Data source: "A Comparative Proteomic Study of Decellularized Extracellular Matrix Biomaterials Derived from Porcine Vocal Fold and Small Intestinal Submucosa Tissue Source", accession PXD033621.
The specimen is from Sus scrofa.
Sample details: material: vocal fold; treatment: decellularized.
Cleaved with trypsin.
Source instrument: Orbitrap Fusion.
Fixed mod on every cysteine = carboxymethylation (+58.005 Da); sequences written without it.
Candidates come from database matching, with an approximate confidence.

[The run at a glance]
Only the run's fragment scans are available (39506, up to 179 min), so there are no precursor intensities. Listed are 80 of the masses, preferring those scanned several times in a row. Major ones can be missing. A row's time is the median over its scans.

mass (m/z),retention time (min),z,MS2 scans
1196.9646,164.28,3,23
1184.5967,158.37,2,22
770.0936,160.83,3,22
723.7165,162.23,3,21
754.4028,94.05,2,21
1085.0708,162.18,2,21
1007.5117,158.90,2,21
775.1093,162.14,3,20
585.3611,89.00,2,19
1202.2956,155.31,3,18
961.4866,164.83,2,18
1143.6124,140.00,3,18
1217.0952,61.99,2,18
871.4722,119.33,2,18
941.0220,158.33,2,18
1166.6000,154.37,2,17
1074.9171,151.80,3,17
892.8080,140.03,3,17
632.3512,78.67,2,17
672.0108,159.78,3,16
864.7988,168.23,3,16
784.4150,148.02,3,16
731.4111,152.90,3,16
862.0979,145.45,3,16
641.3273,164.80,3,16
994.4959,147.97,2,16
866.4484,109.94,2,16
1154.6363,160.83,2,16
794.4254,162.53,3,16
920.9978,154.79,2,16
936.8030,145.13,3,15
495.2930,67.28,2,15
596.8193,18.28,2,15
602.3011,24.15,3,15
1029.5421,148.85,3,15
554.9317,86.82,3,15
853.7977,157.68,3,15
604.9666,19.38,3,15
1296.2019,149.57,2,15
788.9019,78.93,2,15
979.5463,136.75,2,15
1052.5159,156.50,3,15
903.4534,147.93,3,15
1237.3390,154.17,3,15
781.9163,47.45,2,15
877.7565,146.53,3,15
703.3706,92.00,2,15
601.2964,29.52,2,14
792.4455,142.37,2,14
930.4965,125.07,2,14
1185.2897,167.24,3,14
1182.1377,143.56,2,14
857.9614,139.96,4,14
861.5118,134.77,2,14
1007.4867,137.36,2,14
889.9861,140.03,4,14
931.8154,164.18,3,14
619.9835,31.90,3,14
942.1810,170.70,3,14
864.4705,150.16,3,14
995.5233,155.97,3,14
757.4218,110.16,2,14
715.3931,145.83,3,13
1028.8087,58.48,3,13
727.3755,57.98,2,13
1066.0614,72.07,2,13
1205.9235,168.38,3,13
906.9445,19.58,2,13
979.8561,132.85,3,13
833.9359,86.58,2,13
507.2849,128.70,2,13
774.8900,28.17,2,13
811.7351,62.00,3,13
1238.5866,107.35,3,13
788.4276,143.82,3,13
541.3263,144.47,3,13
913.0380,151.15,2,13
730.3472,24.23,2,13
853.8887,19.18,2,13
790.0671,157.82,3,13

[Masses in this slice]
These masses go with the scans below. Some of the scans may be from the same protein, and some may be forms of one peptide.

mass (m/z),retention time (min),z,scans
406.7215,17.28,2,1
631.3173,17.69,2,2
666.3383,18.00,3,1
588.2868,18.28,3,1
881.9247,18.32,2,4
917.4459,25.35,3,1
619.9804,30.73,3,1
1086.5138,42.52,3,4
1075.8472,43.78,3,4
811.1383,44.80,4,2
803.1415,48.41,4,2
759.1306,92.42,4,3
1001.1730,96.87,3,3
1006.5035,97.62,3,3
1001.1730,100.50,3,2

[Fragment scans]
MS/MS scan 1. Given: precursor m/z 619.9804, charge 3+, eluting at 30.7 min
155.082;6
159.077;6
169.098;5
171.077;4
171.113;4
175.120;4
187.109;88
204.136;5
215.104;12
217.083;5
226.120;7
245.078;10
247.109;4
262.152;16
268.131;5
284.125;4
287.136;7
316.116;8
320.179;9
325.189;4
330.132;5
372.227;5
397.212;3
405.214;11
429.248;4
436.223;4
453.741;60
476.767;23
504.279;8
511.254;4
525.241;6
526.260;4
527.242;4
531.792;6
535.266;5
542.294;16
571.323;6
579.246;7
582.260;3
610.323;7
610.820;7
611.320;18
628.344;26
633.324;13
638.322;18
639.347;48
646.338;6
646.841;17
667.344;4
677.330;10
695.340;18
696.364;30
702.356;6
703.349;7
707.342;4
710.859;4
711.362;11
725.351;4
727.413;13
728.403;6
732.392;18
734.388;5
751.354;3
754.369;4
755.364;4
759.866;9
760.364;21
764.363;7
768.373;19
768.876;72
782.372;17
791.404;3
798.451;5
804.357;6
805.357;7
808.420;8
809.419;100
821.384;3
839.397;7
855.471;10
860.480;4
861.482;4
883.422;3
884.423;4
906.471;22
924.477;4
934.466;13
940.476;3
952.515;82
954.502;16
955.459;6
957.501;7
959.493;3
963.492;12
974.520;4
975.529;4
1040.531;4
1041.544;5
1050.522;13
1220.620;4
Putative peptide: IGPP[+15.9949]GP[+15.9949]SGISGPP[+15.9949]GPP[+15.9949]GPAGK
ID confidence: 35%
Close rivals: IGP[+15.9949]P[+15.9949]GPSGISGPP[+15.9949]GPP[+15.9949]GPAGK (prob. 35%); something else (prob. 30%)
The peaks do not settle the modification site.
What each peak is under the best match: 155.08 -> internal GP, 169.10 -> internal PA, 171.08 -> internal P[+15.9949]G, 171.11 -> b2, 187.11 -> y2-NH3, 204.14 -> y2, 226.12 -> internal GPA, 268.13 -> internal GPP[+15.9949], 284.13 -> internal P[+15.9949]GP[+15.9949], 320.18 -> y7++, 372.23 -> y4, 405.21 -> y9++, 429.25 -> y5, 436.22 -> internal PP[+15.9949]GPA, 453.74 -> y10++, 542.29 -> y6, 610.32 -> a7, 610.82 -> y14++, 638.32 -> b7, 639.35 -> y7, 667.34 -> a8, 677.33 -> b8-H2O, 695.34 -> b8, 696.36 -> y8, 702.36 -> y16-NH3++, 710.86 -> y16++, 808.42 -> b9, 809.42 -> y9, 906.47 -> y10, 934.47 -> b11-H2O, 963.49 -> y11, 1050.52 -> y12, 1220.62 -> y14

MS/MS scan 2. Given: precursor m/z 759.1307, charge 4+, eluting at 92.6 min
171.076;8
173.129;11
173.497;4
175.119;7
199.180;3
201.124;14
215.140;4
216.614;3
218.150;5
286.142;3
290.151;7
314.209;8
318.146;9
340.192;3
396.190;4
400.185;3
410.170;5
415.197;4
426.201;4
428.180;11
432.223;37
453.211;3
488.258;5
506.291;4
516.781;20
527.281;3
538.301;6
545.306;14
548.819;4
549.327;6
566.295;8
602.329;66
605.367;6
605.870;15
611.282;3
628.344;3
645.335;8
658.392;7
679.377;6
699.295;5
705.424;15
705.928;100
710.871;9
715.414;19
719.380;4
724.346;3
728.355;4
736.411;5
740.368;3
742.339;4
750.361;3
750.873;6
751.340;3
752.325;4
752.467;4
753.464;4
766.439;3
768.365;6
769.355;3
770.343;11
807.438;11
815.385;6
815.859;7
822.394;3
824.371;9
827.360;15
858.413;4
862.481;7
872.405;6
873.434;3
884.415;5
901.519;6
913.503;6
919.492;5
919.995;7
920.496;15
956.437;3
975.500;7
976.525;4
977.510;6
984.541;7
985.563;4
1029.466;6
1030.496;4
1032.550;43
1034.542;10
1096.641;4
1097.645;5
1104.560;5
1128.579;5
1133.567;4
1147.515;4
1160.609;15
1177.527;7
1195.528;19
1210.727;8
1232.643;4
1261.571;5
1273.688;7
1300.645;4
Putative peptide: GPSGEP[+15.9949]GTAGPP[+15.9949]GTP[+15.9949]GPQGILGAP[+15.9949]GFLGLP[+15.9949]GSR
ID confidence: 35%
Close rivals: something else (prob. 65%)
What each peak is: 175.12 -> y1, 216.61 -> y4++, 318.15 -> internal P[+15.9949]GF, 396.19 -> internal P[+15.9949]GPQ, 400.19 -> a5, 410.17 -> b5-H2O, 415.20 -> y4-NH3, 428.18 -> b5, 432.22 -> y4, 453.21 -> internal P[+15.9949]GPQG, 516.78 -> y10++, 545.31 -> y5, 566.30 -> internal P[+15.9949]GPQGI, 602.33 -> y6, 628.34 -> y13-H2O++, 699.30 -> b8, 715.41 -> y7, 742.34 -> a9, 752.33 -> b9-H2O, 770.34 -> b9, 827.36 -> b10, 862.48 -> y8, 919.49 -> y9, 920.00 -> y19++, 920.50 -> y19++ isotope, 1032.55 -> y10, 1160.61 -> y12, 1177.53 -> b14-H2O, 1195.53 -> b14, 1273.69 -> y13

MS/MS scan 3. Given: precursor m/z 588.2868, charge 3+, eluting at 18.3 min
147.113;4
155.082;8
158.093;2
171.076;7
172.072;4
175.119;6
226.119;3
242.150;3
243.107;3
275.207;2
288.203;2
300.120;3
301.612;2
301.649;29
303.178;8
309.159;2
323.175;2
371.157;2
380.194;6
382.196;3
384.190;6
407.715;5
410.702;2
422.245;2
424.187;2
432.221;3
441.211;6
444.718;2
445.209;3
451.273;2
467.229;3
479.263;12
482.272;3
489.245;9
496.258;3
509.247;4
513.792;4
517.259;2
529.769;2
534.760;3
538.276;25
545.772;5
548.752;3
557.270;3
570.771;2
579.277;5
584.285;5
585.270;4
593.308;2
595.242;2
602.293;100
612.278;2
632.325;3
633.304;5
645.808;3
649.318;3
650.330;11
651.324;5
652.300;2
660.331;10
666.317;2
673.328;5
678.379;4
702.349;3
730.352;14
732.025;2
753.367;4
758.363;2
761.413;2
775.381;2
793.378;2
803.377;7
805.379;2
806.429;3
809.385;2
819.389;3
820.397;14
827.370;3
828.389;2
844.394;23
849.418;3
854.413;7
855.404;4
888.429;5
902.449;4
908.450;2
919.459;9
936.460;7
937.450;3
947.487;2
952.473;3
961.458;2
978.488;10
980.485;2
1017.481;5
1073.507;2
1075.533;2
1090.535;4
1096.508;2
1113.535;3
Putative peptide: GPPGAVGNP[+15.9949]GVNGAP[+15.9949]GEAGR
ID confidence: 75%
Close rivals: something else (prob. 25%)
What each peak is: 155.08 -> b2, 158.09 -> y1-NH3, 171.08 -> internal P[+15.9949]G, 172.07 -> internal GN, 175.12 -> y1, 226.12 -> internal PGA, 243.11 -> internal NGA, 300.12 -> internal P[+15.9949]GE, 301.65 -> y6++, 303.18 -> y3, 309.16 -> b4, 323.18 -> internal PPGA, 371.16 -> internal AP[+15.9949]GE, 380.19 -> b5, 384.19 -> internal VGNP[+15.9949], 422.25 -> internal PPGAV, 432.22 -> y4, 441.21 -> internal P[+15.9949]GVNG, 479.26 -> b6, 489.25 -> y5, 548.75 -> y12-NH3++, 557.27 -> y12++, 584.29 -> y6-H2O, 585.27 -> y6-NH3, 602.29 -> y6, 633.30 -> b8-NH3, 650.33 -> b8, 673.33 -> y7, 730.35 -> y8, 803.38 -> b10-NH3, 820.40 -> b10, 827.37 -> y9-NH3, 844.39 -> y9, 902.45 -> b11-NH3, 919.46 -> b11, 1073.51 -> b13-NH3, 1090.54 -> b13, 1096.51 -> y12-NH3, 1113.54 -> y12

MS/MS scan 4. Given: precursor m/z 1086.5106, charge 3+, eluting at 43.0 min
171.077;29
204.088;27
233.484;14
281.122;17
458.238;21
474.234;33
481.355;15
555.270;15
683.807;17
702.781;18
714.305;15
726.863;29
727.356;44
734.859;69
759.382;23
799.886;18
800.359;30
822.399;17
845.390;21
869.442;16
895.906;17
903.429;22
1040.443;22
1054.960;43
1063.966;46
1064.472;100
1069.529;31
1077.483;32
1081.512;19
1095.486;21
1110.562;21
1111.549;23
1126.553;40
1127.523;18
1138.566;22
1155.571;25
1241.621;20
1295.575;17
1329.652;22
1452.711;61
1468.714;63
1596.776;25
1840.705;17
Putative peptide: no reliable match

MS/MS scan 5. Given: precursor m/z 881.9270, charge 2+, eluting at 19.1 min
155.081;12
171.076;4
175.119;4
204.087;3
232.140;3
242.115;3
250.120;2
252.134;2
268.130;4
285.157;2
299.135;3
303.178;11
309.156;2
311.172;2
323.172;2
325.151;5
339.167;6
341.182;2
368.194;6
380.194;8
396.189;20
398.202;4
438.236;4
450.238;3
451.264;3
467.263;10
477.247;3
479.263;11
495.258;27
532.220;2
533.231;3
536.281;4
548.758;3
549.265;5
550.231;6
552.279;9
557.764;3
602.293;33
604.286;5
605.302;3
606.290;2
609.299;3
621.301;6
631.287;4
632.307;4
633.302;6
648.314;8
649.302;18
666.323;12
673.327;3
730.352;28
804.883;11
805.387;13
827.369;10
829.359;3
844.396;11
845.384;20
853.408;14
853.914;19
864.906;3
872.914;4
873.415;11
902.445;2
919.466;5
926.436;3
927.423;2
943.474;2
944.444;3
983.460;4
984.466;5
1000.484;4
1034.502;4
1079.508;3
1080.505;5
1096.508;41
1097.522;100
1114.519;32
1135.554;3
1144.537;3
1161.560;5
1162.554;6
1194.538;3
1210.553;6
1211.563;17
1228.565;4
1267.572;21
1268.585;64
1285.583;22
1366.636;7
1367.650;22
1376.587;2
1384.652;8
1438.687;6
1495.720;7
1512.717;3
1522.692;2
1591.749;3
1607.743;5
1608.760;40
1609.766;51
Putative peptide: GPP[+15.9949]GAVGNPGVNGAP[+15.9949]GEAGR
ID confidence: 75%
Close rivals: something else (prob. 25%)
What each peak is: 155.08 -> b2, 171.08 -> internal P[+15.9949]G, 175.12 -> y1, 232.14 -> y2, 242.12 -> internal P[+15.9949]GA, 250.12 -> b3-H2O, 268.13 -> b3, 285.16 -> internal GAVG, 299.14 -> internal GAP[+15.9949]G, 303.18 -> y3, 325.15 -> b4, 339.17 -> internal PP[+15.9949]GA, 341.18 -> internal P[+15.9949]GAV, 368.19 -> a5, 396.19 -> b5, 398.20 -> internal P[+15.9949]GAVG, 438.24 -> internal PP[+15.9949]GAV, 467.26 -> a6, 477.25 -> b6-H2O, 495.26 -> b6, 549.27 -> y12++, 552.28 -> b7, 602.29 -> y6, 606.29 -> y13++, 648.31 -> b8-H2O, 649.30 -> b8-NH3, 666.32 -> b8, 673.33 -> y7, 730.35 -> y8, 804.88 -> y18++, 805.39 -> y18++ isotope, 827.37 -> y9-NH3, 844.40 -> y9, 853.41 -> y19++, 853.91 -> y19++ isotope, 872.91 -> precursor-H2O++, 873.42 -> precursor-NH3++, 902.45 -> b11-NH3, 919.47 -> b11, 926.44 -> y10-NH3, 943.47 -> y10, 983.46 -> y11-NH3, 984.47 -> y11-NH3 isotope, 1000.48 -> y11, 1079.51 -> y12-H2O, 1080.51 -> y12-NH3, 1097.52 -> y12, 1144.54 -> b14-NH3, 1161.56 -> b14, 1162.55 -> b14 isotope, 1194.54 -> y13-NH3, 1211.56 -> y13, 1268.59 -> y14, 1367.65 -> y15, 1438.69 -> y16, 1495.72 -> y17, 1591.75 -> y18-NH3, 1608.76 -> y18, 1609.77 -> y18 isotope

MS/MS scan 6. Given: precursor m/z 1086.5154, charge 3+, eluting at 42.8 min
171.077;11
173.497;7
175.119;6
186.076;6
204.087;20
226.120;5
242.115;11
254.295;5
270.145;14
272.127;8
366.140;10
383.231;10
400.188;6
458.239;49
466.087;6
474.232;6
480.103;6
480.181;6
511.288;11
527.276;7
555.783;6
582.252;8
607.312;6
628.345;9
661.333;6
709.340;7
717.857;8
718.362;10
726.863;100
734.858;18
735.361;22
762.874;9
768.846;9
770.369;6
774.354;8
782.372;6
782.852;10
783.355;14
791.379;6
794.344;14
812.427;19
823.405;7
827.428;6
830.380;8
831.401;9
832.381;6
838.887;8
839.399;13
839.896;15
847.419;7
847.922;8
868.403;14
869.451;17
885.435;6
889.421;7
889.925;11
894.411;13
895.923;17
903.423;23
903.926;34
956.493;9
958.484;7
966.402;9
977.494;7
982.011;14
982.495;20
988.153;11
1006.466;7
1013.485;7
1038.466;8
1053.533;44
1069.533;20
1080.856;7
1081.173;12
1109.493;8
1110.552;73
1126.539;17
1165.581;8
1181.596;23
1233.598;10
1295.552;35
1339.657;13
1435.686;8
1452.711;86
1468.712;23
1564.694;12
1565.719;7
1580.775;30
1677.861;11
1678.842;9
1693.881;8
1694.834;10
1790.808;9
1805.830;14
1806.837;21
Putative peptide: GPSGP[+15.9949]P[+15.9949]GP[+15.9949]DGNKGEP[+15.9949]GVLGAP[+15.9949]GTAGPSGPSGLPGER
ID confidence: 20%
Close rivals: GP[+15.9949]SGPP[+15.9949]GP[+15.9949]DGNKGEP[+15.9949]GVLGAP[+15.9949]GTAGPSGPSGLPGER (prob. 15%); something else (prob. 65%)
The peaks do not settle the modification site.
What each peak is under the best match: 171.08 -> internal GP[+15.9949], 175.12 -> y1, 226.12 -> internal AGP, 242.12 -> b3, 270.15 -> internal P[+15.9949]GV, 272.13 -> internal P[+15.9949]GT, 383.23 -> internal P[+15.9949]GVL, 400.19 -> internal P[+15.9949]GTAG, 458.24 -> y4, 511.29 -> internal P[+15.9949]GVLGA, 527.28 -> y11++, 555.78 -> y12++, 582.25 -> b7, 628.35 -> y6, 661.33 -> y15-H2O++, 717.86 -> y16-H2O++, 718.36 -> y16-H2O++ isotope, 726.86 -> y16++, 782.37 -> y18-NH3++, 782.85 -> b17++, 783.36 -> b17++ isotope, 812.43 -> y8, 830.38 -> b18-H2O++, 839.40 -> b18++, 839.90 -> b18++ isotope, 847.42 -> y19++, 847.92 -> y19++ isotope, 869.45 -> y9, 894.41 -> b20-H2O++, 903.42 -> b20++, 903.93 -> b20++ isotope, 956.49 -> y10, 982.01 -> y22++, 1053.53 -> y11, 1080.86 -> precursor-NH3+++, 1109.49 -> b12, 1110.55 -> y12, 1181.60 -> y13, 1295.55 -> b14, 1339.66 -> y15, 1435.69 -> y16-NH3, 1452.71 -> y16, 1468.71 -> b34-H2O++, 1564.69 -> b17, 1580.78 -> y18, 1693.88 -> y19, 1805.83 -> b20, 1806.84 -> b20 isotope

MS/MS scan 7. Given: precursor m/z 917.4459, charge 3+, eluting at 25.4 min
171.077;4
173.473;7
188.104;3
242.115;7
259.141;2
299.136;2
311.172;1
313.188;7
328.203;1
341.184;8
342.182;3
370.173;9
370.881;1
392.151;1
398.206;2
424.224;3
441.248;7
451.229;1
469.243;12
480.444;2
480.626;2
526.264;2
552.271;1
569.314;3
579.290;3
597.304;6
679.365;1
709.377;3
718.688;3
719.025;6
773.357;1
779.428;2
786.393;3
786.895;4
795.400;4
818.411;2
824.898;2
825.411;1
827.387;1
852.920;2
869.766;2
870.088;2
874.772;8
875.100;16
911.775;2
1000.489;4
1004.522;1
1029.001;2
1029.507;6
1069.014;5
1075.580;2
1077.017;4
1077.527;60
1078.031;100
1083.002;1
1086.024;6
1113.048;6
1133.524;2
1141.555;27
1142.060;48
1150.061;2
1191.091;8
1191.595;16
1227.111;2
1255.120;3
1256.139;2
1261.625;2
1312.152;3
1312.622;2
Putative peptide: GAP[+15.9949]GAVGAPGPAGANGDRGEAGPAGPAGPAGPR
ID confidence: 40%
Close rivals: something else (prob. 60%)
What each peak is: 242.12 -> b3, 299.14 -> b4, 341.18 -> internal P[+15.9949]GAV, 370.17 -> b5, 398.21 -> internal P[+15.9949]GAVG, 441.25 -> a6, 451.23 -> b6-H2O, 469.24 -> b6, 526.26 -> b7, 579.29 -> b8-H2O, 597.30 -> b8, 709.38 -> y16++, 779.43 -> y9, 786.39 -> y18-H2O++, 786.90 -> y18-NH3++, 795.40 -> y18++, 874.77 -> y31+++, 875.10 -> y31+++ isotope, 911.78 -> precursor-NH3+++, 1000.49 -> y23++, 1004.52 -> y12, 1029.00 -> y24++, 1029.51 -> b14-H2O, 1069.01 -> y25-NH3++, 1075.58 -> y13, 1077.53 -> y25++, 1078.03 -> y25++ isotope, 1113.05 -> y26++, 1141.56 -> y27++, 1142.06 -> y27++ isotope, 1191.09 -> y28++, 1191.60 -> y28++ isotope, 1255.12 -> y30++, 1261.63 -> y15

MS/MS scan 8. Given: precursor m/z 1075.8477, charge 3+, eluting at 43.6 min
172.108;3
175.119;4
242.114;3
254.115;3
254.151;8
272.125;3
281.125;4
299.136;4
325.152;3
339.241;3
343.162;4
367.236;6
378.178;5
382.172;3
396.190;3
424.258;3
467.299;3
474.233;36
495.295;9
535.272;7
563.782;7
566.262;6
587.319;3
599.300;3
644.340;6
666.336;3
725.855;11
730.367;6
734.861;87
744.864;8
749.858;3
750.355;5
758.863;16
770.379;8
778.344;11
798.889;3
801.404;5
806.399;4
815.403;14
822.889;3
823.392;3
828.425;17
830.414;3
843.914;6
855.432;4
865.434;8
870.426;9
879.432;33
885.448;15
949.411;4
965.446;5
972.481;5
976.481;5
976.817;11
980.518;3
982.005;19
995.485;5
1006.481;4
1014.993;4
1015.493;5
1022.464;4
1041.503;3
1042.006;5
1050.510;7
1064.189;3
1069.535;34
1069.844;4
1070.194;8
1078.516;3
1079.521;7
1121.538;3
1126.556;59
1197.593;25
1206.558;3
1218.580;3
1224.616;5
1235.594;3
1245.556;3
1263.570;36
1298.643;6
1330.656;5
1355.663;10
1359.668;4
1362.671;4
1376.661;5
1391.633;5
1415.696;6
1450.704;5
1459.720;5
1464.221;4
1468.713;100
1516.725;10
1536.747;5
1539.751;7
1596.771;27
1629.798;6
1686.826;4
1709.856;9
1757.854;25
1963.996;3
Putative peptide: GPSGPP[+15.9949]GPDGNKGEPGVLGAP[+15.9949]GTAGPSGPSGLP[+15.9949]GER
ID confidence: 75%
Close rivals: something else (prob. 25%)
What each peak is: 175.12 -> y1, 242.11 -> b3, 254.12 -> internal P[+15.9949]GT-H2O, 254.15 -> internal PGV, 272.13 -> internal P[+15.9949]GT, 281.13 -> b4-H2O, 299.14 -> b4, 325.15 -> internal GPP[+15.9949]G, 343.16 -> internal AP[+15.9949]GT, 367.24 -> internal PGVL, 378.18 -> b5-H2O, 396.19 -> b5, 424.26 -> internal PGVLG, 474.23 -> y4, 495.30 -> internal PGVLGA, 535.27 -> y11++, 563.78 -> y12++, 566.26 -> b7, 587.32 -> y5, 599.30 -> y13++, 644.34 -> y6, 725.86 -> y16-H2O++, 734.86 -> y16++, 749.86 -> b17-H2O++, 750.36 -> b17-H2O++ isotope, 758.86 -> b17++, 770.38 -> y17++, 778.34 -> b9, 798.89 -> y18++, 806.40 -> b18-H2O++, 815.40 -> b18++, 828.43 -> y8, 843.91 -> b19++, 855.43 -> y19++, 870.43 -> b20-H2O++, 879.43 -> b20++, 885.45 -> y9, 949.41 -> b11, 972.48 -> y10, 982.01 -> y22++, 995.49 -> y33+++, 1006.48 -> b23-NH3++, 1014.99 -> b23++, 1015.49 -> b23++ isotope, 1041.50 -> b24-H2O++, 1042.01 -> b24-NH3++, 1050.51 -> b24++, 1069.54 -> y11, 1126.56 -> y12, 1197.59 -> y13, 1224.62 -> y27++, 1245.56 -> b14-H2O, 1263.57 -> b14, 1298.64 -> y14, 1330.66 -> y29++, 1355.66 -> y15, 1376.66 -> b32++, 1415.70 -> y31++, 1450.70 -> y16-H2O, 1464.22 -> y32++, 1468.71 -> y16, 1516.73 -> b17, 1539.75 -> y17, 1596.77 -> y18, 1629.80 -> b18, 1686.83 -> b19, 1709.86 -> y19, 1757.85 -> b20

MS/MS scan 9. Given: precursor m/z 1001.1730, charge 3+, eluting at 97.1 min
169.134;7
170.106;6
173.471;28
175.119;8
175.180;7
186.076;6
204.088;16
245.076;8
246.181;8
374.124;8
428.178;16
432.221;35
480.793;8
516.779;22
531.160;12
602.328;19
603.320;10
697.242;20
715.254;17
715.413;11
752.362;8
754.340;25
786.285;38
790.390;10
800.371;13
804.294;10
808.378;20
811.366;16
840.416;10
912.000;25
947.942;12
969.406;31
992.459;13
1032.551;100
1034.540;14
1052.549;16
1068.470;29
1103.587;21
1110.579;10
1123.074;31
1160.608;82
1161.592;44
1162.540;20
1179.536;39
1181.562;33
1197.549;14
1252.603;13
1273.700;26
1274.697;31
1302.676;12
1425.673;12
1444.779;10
Putative peptide: GPSGEPGTAGPP[+15.9949]GTPGPQGILGAP[+15.9949]GFLGLP[+15.9949]GSR
ID confidence: 35%
Close rivals: something else (prob. 65%)
What each peak is: 175.12 -> y1, 428.18 -> b5, 432.22 -> y4, 516.78 -> y10++, 602.33 -> y6, 715.41 -> y7, 754.34 -> b9, 811.37 -> b10, 912.00 -> y19++, 1032.55 -> y10, 1103.59 -> y11, 1160.61 -> y12, 1179.54 -> b14, 1273.70 -> y13, 1274.70 -> y13 isotope

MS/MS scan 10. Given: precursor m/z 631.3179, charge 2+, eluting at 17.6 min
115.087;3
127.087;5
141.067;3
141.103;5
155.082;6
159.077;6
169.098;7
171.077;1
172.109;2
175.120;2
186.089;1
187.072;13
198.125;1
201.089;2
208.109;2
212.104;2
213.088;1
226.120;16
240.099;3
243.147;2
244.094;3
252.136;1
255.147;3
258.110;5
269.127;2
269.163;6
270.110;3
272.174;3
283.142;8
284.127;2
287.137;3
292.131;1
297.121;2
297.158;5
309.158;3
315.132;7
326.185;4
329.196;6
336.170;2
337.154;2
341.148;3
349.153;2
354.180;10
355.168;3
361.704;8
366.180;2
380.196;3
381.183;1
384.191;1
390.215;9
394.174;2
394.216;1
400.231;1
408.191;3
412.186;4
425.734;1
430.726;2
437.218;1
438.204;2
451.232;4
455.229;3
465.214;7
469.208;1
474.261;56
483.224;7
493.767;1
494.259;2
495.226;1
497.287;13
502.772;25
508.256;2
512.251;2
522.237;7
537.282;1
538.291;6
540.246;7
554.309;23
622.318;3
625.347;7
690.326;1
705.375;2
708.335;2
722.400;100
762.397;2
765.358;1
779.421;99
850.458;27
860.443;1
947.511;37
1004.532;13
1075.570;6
Putative peptide: GEAGPAGPAGPAGPR
ID confidence: 99%
What each peak is: 127.09 -> internal GP-CO, 141.10 -> internal PA-CO, 155.08 -> internal GP, 159.08 -> a2, 169.10 -> internal PA, 175.12 -> y1, 187.07 -> b2, 201.09 -> internal EA, 226.12 -> internal AGP, 240.10 -> b3-H2O, 255.15 -> y2-NH3, 258.11 -> b3, 272.17 -> y2, 283.14 -> internal GPAG, 287.14 -> a4, 297.12 -> b4-H2O, 297.16 -> internal AGPA, 315.13 -> b4, 329.20 -> y3, 361.70 -> y8++, 384.19 -> a5, 390.22 -> y9++, 394.17 -> b5-H2O, 400.23 -> y4, 412.19 -> b5, 425.73 -> y10++, 451.23 -> internal PAGPAG, 455.23 -> a6, 465.21 -> b6-H2O, 474.26 -> y11++, 483.22 -> b6, 494.26 -> y12-NH3++, 497.29 -> y5, 502.77 -> y12++, 512.25 -> a7, 522.24 -> b7-H2O, 537.28 -> y6-NH3, 538.29 -> y13++, 540.25 -> b7, 554.31 -> y6, 622.32 -> precursor-H2O++, 625.35 -> y7, 690.33 -> b9-H2O, 705.38 -> y8-NH3, 708.34 -> b9, 722.40 -> y8, 762.40 -> y9-NH3, 765.36 -> b10, 779.42 -> y9, 850.46 -> y10, 947.51 -> y11, 1004.53 -> y12, 1075.57 -> y13

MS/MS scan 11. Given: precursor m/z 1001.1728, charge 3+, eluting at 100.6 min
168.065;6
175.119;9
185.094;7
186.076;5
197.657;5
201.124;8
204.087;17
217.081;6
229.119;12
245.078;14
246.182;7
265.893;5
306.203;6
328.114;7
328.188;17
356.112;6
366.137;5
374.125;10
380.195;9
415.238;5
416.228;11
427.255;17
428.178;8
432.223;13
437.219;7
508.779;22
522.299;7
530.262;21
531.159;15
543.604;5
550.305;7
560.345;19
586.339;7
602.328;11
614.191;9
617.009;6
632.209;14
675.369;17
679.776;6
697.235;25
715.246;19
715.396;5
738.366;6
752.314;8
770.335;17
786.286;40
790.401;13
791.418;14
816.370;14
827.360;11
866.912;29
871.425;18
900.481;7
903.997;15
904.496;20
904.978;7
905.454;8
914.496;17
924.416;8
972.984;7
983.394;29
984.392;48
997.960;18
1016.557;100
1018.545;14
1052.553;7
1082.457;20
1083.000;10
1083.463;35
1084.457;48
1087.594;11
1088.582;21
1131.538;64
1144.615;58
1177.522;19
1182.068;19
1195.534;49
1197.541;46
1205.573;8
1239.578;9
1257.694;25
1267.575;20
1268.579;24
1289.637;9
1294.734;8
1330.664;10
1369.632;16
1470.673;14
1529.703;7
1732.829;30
Putative peptide: GPSGEP[+15.9949]GTAGPP[+15.9949]GTPGPQGILGAPGFLGLP[+15.9949]GSR
ID confidence: 35%
Close rivals: something else (prob. 65%)
What each peak is: 175.12 -> y1, 380.20 -> internal PGPQ, 415.24 -> internal PGFL, 428.18 -> b5, 432.22 -> y4, 437.22 -> internal PGPQG, 508.78 -> y10++, 550.31 -> internal PGPQGI, 602.33 -> y6, 752.31 -> b9-H2O, 770.34 -> b9, 827.36 -> b10, 904.00 -> y19++, 904.50 -> y19++ isotope, 924.42 -> b11, 1016.56 -> y10, 1087.59 -> y11, 1144.62 -> y12, 1177.52 -> b14-H2O, 1195.53 -> b14, 1257.69 -> y13

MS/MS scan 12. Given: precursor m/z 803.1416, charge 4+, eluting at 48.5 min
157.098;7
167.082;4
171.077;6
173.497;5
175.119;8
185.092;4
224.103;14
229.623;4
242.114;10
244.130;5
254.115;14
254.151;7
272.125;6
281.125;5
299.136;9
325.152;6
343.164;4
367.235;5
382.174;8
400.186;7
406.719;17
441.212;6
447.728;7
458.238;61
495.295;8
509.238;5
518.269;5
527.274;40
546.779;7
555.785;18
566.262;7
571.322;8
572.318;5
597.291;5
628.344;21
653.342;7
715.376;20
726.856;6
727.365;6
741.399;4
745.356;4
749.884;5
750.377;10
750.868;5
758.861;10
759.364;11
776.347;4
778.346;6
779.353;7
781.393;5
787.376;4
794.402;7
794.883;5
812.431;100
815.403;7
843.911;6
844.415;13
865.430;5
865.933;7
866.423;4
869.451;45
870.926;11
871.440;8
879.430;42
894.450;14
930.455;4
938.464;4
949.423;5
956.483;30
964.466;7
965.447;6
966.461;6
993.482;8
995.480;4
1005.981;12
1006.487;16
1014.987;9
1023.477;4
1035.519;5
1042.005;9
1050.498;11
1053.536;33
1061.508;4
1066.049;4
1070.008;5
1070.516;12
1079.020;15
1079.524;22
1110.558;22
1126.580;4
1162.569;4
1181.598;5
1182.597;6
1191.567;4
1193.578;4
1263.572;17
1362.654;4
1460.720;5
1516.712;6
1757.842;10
Putative peptide: GPSGPP[+15.9949]GPDGNKGEPGVLGAP[+15.9949]GTAGPSGPSGLPGER
ID confidence: 70%
Close rivals: something else (prob. 30%)
What each peak is: 157.10 -> internal GV, 167.08 -> internal PS-H2O, 171.08 -> internal P[+15.9949]G, 175.12 -> y1, 185.09 -> internal PS, 224.10 -> b3-H2O, 229.62 -> y4++, 242.11 -> b3, 254.12 -> internal P[+15.9949]GT-H2O, 254.15 -> internal PGV, 272.13 -> internal P[+15.9949]GT, 281.13 -> b4-H2O, 299.14 -> b4, 325.15 -> internal GPP[+15.9949]G, 343.16 -> internal AP[+15.9949]GT, 367.24 -> internal PGVL, 400.19 -> internal P[+15.9949]GTAG, 406.72 -> y8++, 441.21 -> y4-NH3, 458.24 -> y4, 495.30 -> internal PGVLGA, 509.24 -> b6, 518.27 -> y11-H2O++, 527.27 -> y11++, 546.78 -> y12-H2O++, 555.79 -> y12++, 566.26 -> b7, 571.32 -> y5, 628.34 -> y6, 715.38 -> y7, 726.86 -> y16++, 727.37 -> y16++ isotope, 758.86 -> b17++, 759.36 -> b17++ isotope, 778.35 -> b9, 812.43 -> y8, 815.40 -> b18++, 843.91 -> b19++, 869.45 -> y9, 870.93 -> b20-NH3++, 879.43 -> b20++, 956.48 -> y10, 964.47 -> b22++, 1005.98 -> b23-H2O++, 1006.49 -> b23-NH3++, 1014.99 -> b23++, 1035.52 -> y11-H2O, 1042.01 -> b24-NH3++, 1050.50 -> b24++, 1053.54 -> y11, 1070.01 -> b25-H2O++, 1070.52 -> b25-NH3++, 1079.02 -> b25++, 1079.52 -> b25++ isotope, 1110.56 -> y12, 1181.60 -> y13, 1182.60 -> y13 isotope, 1263.57 -> b14, 1516.71 -> b17, 1757.84 -> b20

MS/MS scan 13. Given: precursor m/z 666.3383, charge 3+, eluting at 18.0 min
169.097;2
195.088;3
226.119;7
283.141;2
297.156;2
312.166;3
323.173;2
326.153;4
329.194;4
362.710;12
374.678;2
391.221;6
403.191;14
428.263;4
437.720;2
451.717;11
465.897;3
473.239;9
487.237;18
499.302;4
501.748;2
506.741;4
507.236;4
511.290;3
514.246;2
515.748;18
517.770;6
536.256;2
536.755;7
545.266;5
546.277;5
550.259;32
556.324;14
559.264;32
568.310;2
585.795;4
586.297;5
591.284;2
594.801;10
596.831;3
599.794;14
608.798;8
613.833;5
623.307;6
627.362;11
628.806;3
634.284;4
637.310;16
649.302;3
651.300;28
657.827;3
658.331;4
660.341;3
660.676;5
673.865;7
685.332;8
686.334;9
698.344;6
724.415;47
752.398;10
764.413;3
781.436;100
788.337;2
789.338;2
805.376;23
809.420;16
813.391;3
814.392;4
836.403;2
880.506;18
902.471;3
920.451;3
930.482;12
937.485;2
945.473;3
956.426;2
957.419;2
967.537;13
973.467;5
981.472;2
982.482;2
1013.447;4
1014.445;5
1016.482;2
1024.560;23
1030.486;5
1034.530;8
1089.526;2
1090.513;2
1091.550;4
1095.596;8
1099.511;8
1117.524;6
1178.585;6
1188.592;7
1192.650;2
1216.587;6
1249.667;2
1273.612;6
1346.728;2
Putative peptide: HGNRGEPGPAGSVGPAGAVGPR
ID confidence: 99%
What each peak is: 169.10 -> internal PA, 195.09 -> b2, 226.12 -> internal GPA, 283.14 -> internal GPAG, 297.16 -> internal PAGA, 312.17 -> y3-NH3, 323.17 -> internal PGPA, 326.15 -> b6++, 329.19 -> y3, 362.71 -> y8++, 374.68 -> b7++, 391.22 -> y9++, 403.19 -> b8++, 428.26 -> y4, 451.72 -> b9++, 487.24 -> b10++, 499.30 -> y5, 506.74 -> b11-H2O++, 507.24 -> b11-NH3++, 515.75 -> b11++, 550.26 -> b12-H2O++, 556.32 -> y6, 559.26 -> b12++, 596.83 -> y14++, 599.79 -> b13-H2O++, 608.80 -> b13++, 623.31 -> a6, 627.36 -> y7, 637.31 -> b14++, 651.30 -> b6, 660.34 -> precursor-H2O+++, 660.68 -> precursor-H2O+++ isotope, 673.87 -> y16++, 724.42 -> y8, 764.41 -> y9-NH3, 781.44 -> y9, 805.38 -> b8, 880.51 -> y10, 930.48 -> y21++, 945.47 -> a10, 967.54 -> y11, 973.47 -> b10, 1024.56 -> y12, 1030.49 -> b11, 1089.53 -> a12, 1095.60 -> y13, 1099.51 -> b12-H2O, 1117.52 -> b12, 1188.59 -> a13, 1192.65 -> y14, 1216.59 -> b13, 1249.67 -> y15, 1273.61 -> b14, 1346.73 -> y16

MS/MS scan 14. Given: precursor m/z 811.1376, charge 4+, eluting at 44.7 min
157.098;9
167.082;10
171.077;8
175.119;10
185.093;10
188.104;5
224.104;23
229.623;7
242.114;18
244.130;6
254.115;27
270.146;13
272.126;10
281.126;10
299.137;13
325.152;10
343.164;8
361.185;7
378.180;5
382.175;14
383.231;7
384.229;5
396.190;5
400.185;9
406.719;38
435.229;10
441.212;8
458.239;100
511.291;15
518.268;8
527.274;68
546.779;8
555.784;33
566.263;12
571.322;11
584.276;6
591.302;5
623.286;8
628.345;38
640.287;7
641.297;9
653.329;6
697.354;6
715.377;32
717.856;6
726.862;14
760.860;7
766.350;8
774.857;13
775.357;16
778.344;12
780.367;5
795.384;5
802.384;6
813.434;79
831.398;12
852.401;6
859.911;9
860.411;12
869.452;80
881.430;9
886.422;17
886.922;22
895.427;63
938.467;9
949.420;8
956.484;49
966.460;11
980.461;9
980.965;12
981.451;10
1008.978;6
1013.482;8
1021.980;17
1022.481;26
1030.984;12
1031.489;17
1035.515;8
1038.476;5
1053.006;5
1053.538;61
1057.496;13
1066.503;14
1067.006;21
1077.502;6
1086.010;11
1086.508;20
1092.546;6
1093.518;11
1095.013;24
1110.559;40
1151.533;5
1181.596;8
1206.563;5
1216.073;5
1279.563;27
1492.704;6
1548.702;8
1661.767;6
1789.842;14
Putative peptide: GPSGPP[+15.9949]GP[+15.9949]DGNKGEP[+15.9949]GVLGAP[+15.9949]GTAGPSGPSGLPGER
ID confidence: 55%
Close rivals: something else (prob. 45%)
What each peak is: 157.10 -> internal GV, 167.08 -> internal PS-H2O, 171.08 -> internal P[+15.9949]G, 175.12 -> y1, 185.09 -> internal PS, 224.10 -> b3-H2O, 229.62 -> y4++, 242.11 -> b3, 254.12 -> internal P[+15.9949]GT-H2O, 270.15 -> internal P[+15.9949]GV, 272.13 -> internal P[+15.9949]GT, 281.13 -> b4-H2O, 299.14 -> b4, 325.15 -> internal GPP[+15.9949]G, 343.16 -> internal AP[+15.9949]GT, 361.19 -> y3, 378.18 -> b5-H2O, 383.23 -> internal P[+15.9949]GVL, 396.19 -> b5, 400.19 -> internal P[+15.9949]GTAG, 406.72 -> y8++, 435.23 -> y9++, 441.21 -> y4-NH3, 458.24 -> y4, 511.29 -> internal P[+15.9949]GVLGA, 518.27 -> y11-H2O++, 527.27 -> y11++, 546.78 -> y12-H2O++, 555.78 -> y12++, 566.26 -> b7, 571.32 -> y5, 591.30 -> y13++, 628.35 -> y6, 640.29 -> b14++, 715.38 -> y7, 717.86 -> y16-H2O++, 726.86 -> y16++, 774.86 -> b17++, 775.36 -> b17++ isotope, 831.40 -> b18++, 859.91 -> b19++, 860.41 -> b19++ isotope, 869.45 -> y9, 886.42 -> b20-H2O++, 886.92 -> b20-H2O++ isotope, 895.43 -> b20++, 938.47 -> y10-H2O, 956.48 -> y10, 980.46 -> b22++, 980.97 -> b22++ isotope, 1021.98 -> b23-H2O++, 1022.48 -> b23-NH3++, 1030.98 -> b23++, 1031.49 -> b23++ isotope, 1053.54 -> y11, 1057.50 -> b24-H2O++, 1066.50 -> b24++, 1067.01 -> b24++ isotope, 1086.01 -> b25-H2O++, 1086.51 -> b25-NH3++, 1092.55 -> y12-H2O, 1095.01 -> b25++, 1110.56 -> y12, 1181.60 -> y13, 1206.56 -> b28-H2O++, 1279.56 -> b14, 1548.70 -> b17, 1789.84 -> b20

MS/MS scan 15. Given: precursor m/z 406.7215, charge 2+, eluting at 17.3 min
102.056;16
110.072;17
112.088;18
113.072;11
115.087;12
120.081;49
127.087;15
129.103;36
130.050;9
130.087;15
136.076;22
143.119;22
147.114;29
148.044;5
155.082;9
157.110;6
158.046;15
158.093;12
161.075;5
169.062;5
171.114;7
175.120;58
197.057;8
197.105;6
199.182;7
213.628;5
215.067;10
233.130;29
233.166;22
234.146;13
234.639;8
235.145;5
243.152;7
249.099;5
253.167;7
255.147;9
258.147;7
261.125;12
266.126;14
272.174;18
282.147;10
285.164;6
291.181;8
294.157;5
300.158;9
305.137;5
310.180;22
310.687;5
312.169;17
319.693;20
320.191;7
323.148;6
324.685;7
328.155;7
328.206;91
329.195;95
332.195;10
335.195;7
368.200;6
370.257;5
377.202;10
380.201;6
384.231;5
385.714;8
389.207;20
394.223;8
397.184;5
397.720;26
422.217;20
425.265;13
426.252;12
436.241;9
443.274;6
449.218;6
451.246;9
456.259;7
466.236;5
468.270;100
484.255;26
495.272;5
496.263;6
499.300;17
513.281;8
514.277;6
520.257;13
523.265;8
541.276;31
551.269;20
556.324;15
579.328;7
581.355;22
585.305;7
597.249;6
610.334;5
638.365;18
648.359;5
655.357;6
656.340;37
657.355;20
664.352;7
Putative peptide: [+27.9949]-EGLRGPR
ID confidence: 90%
What each peak is: 102.06 -> imm E, 112.09 -> imm R-NH3, 127.09 -> internal GP-CO, 130.05 -> a1, 143.12 -> internal GL-CO, 155.08 -> internal GP, 157.11 -> y1-H2O, 158.05 -> b1, 158.09 -> y1-NH3, 171.11 -> internal GL, 175.12 -> y1, 197.06 -> b2-H2O, 215.07 -> b2, 234.64 -> y4-NH3++, 243.15 -> y4++, 255.15 -> y2-NH3, 272.17 -> y2, 291.18 -> y5-NH3++, 300.16 -> a3, 312.17 -> y3-NH3, 319.69 -> y6-NH3++, 328.16 -> b3, 328.21 -> y6++, 329.20 -> y3, 397.72 -> precursor-H2O++, 456.26 -> a4, 468.27 -> y4-NH3, 484.26 -> b4, 513.28 -> a5, 523.27 -> b5-H2O, 541.28 -> b5, 581.36 -> y5-NH3

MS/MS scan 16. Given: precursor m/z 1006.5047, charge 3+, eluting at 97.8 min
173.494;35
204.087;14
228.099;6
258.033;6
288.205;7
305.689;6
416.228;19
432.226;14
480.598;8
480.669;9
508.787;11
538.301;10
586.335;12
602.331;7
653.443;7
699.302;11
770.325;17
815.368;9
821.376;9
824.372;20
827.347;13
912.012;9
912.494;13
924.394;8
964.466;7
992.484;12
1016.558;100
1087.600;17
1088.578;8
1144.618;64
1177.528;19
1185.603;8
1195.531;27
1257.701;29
Putative peptide: GPSGEP[+15.9949]GTAGPP[+15.9949]GTP[+15.9949]GPQGILGAP[+15.9949]GFLGLPGSR
ID confidence: 25%
Close rivals: GPSGEP[+15.9949]GTAGPP[+15.9949]GTP[+15.9949]GPQGILGAPGFLGLP[+15.9949]GSR (prob. 10%); something else (prob. 65%)
The peaks do not settle the modification site.
What each peak is under the best match: 416.23 -> y4, 508.79 -> y10++, 586.34 -> y6, 699.30 -> b8, 770.33 -> b9, 827.35 -> b10, 912.01 -> y19++, 924.39 -> b11, 1016.56 -> y10, 1087.60 -> y11, 1144.62 -> y12, 1177.53 -> b14-H2O, 1195.53 -> b14, 1257.70 -> y13

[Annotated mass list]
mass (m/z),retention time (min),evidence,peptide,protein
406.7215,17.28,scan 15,[+27.9949]-EGLRGPR,COL1A2
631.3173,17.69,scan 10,GEAGPAGPAGPAGPR,COL1A2
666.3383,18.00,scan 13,HGNRGEPGPAGSVGPAGAVGPR,COL1A2
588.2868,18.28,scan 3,GPPGAVGNP[+15.9949]GVNGAP[+15.9949]GEAGR (uncertain),"COL1A2, if the peptide is right"
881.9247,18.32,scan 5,GPP[+15.9949]GAVGNPGVNGAP[+15.9949]GEAGR (uncertain),"COL1A2, if the peptide is right"
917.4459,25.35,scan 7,GAP[+15.9949]GAVGAPGPAGANGDRGEAGPAGPAGPAGPR (only a guess),"COL1A2, if the peptide is right"
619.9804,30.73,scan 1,IGPP[+15.9949]GP[+15.9949]SGISGPP[+15.9949]GPP[+15.9949]GPAGK (only a guess),"COL1A2, if the peptide is right"
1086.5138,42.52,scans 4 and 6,GPSGP[+15.9949]P[+15.9949]GP[+15.9949]DGNKGEP[+15.9949]GVLGAP[+15.9949]GTAGPSGPSGLPGER (only a guess),"COL1A2, if the peptide is right"
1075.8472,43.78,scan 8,GPSGPP[+15.9949]GPDGNKGEPGVLGAP[+15.9949]GTAGPSGPSGLP[+15.9949]GER (uncertain),"COL1A2, if the peptide is right"
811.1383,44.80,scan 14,GPSGPP[+15.9949]GP[+15.9949]DGNKGEP[+15.9949]GVLGAP[+15.9949]GTAGPSGPSGLPGER (uncertain),"COL1A2, if the peptide is right"
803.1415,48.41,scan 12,GPSGPP[+15.9949]GPDGNKGEPGVLGAP[+15.9949]GTAGPSGPSGLPGER (uncertain),"COL1A2, if the peptide is right"
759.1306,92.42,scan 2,GPSGEP[+15.9949]GTAGPP[+15.9949]GTP[+15.9949]GPQGILGAP[+15.9949]GFLGLP[+15.9949]GSR (only a guess),"COL1A2, if the peptide is right"
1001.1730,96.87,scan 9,GPSGEPGTAGPP[+15.9949]GTPGPQGILGAP[+15.9949]GFLGLP[+15.9949]GSR (only a guess),"COL1A2, if the peptide is right"
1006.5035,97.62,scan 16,GPSGEP[+15.9949]GTAGPP[+15.9949]GTP[+15.9949]GPQGILGAP[+15.9949]GFLGLPGSR (only a guess),"COL1A2, if the peptide is right"
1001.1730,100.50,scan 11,GPSGEP[+15.9949]GTAGPP[+15.9949]GTPGPQGILGAPGFLGLP[+15.9949]GSR (only a guess),"COL1A2, if the peptide is right"

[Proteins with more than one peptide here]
- Scans 10, 13 and 15: 3 peptides of Collagen type I alpha 2 chain (COL1A2, A0A8W4FM91). These scans cover residues 696-710, 818-824 and 977-998 of its 1367 residues. Scans 1, 2, 3, 5, 6, 7, 8, 9, 11, 12, 14 and 16 may belong here too.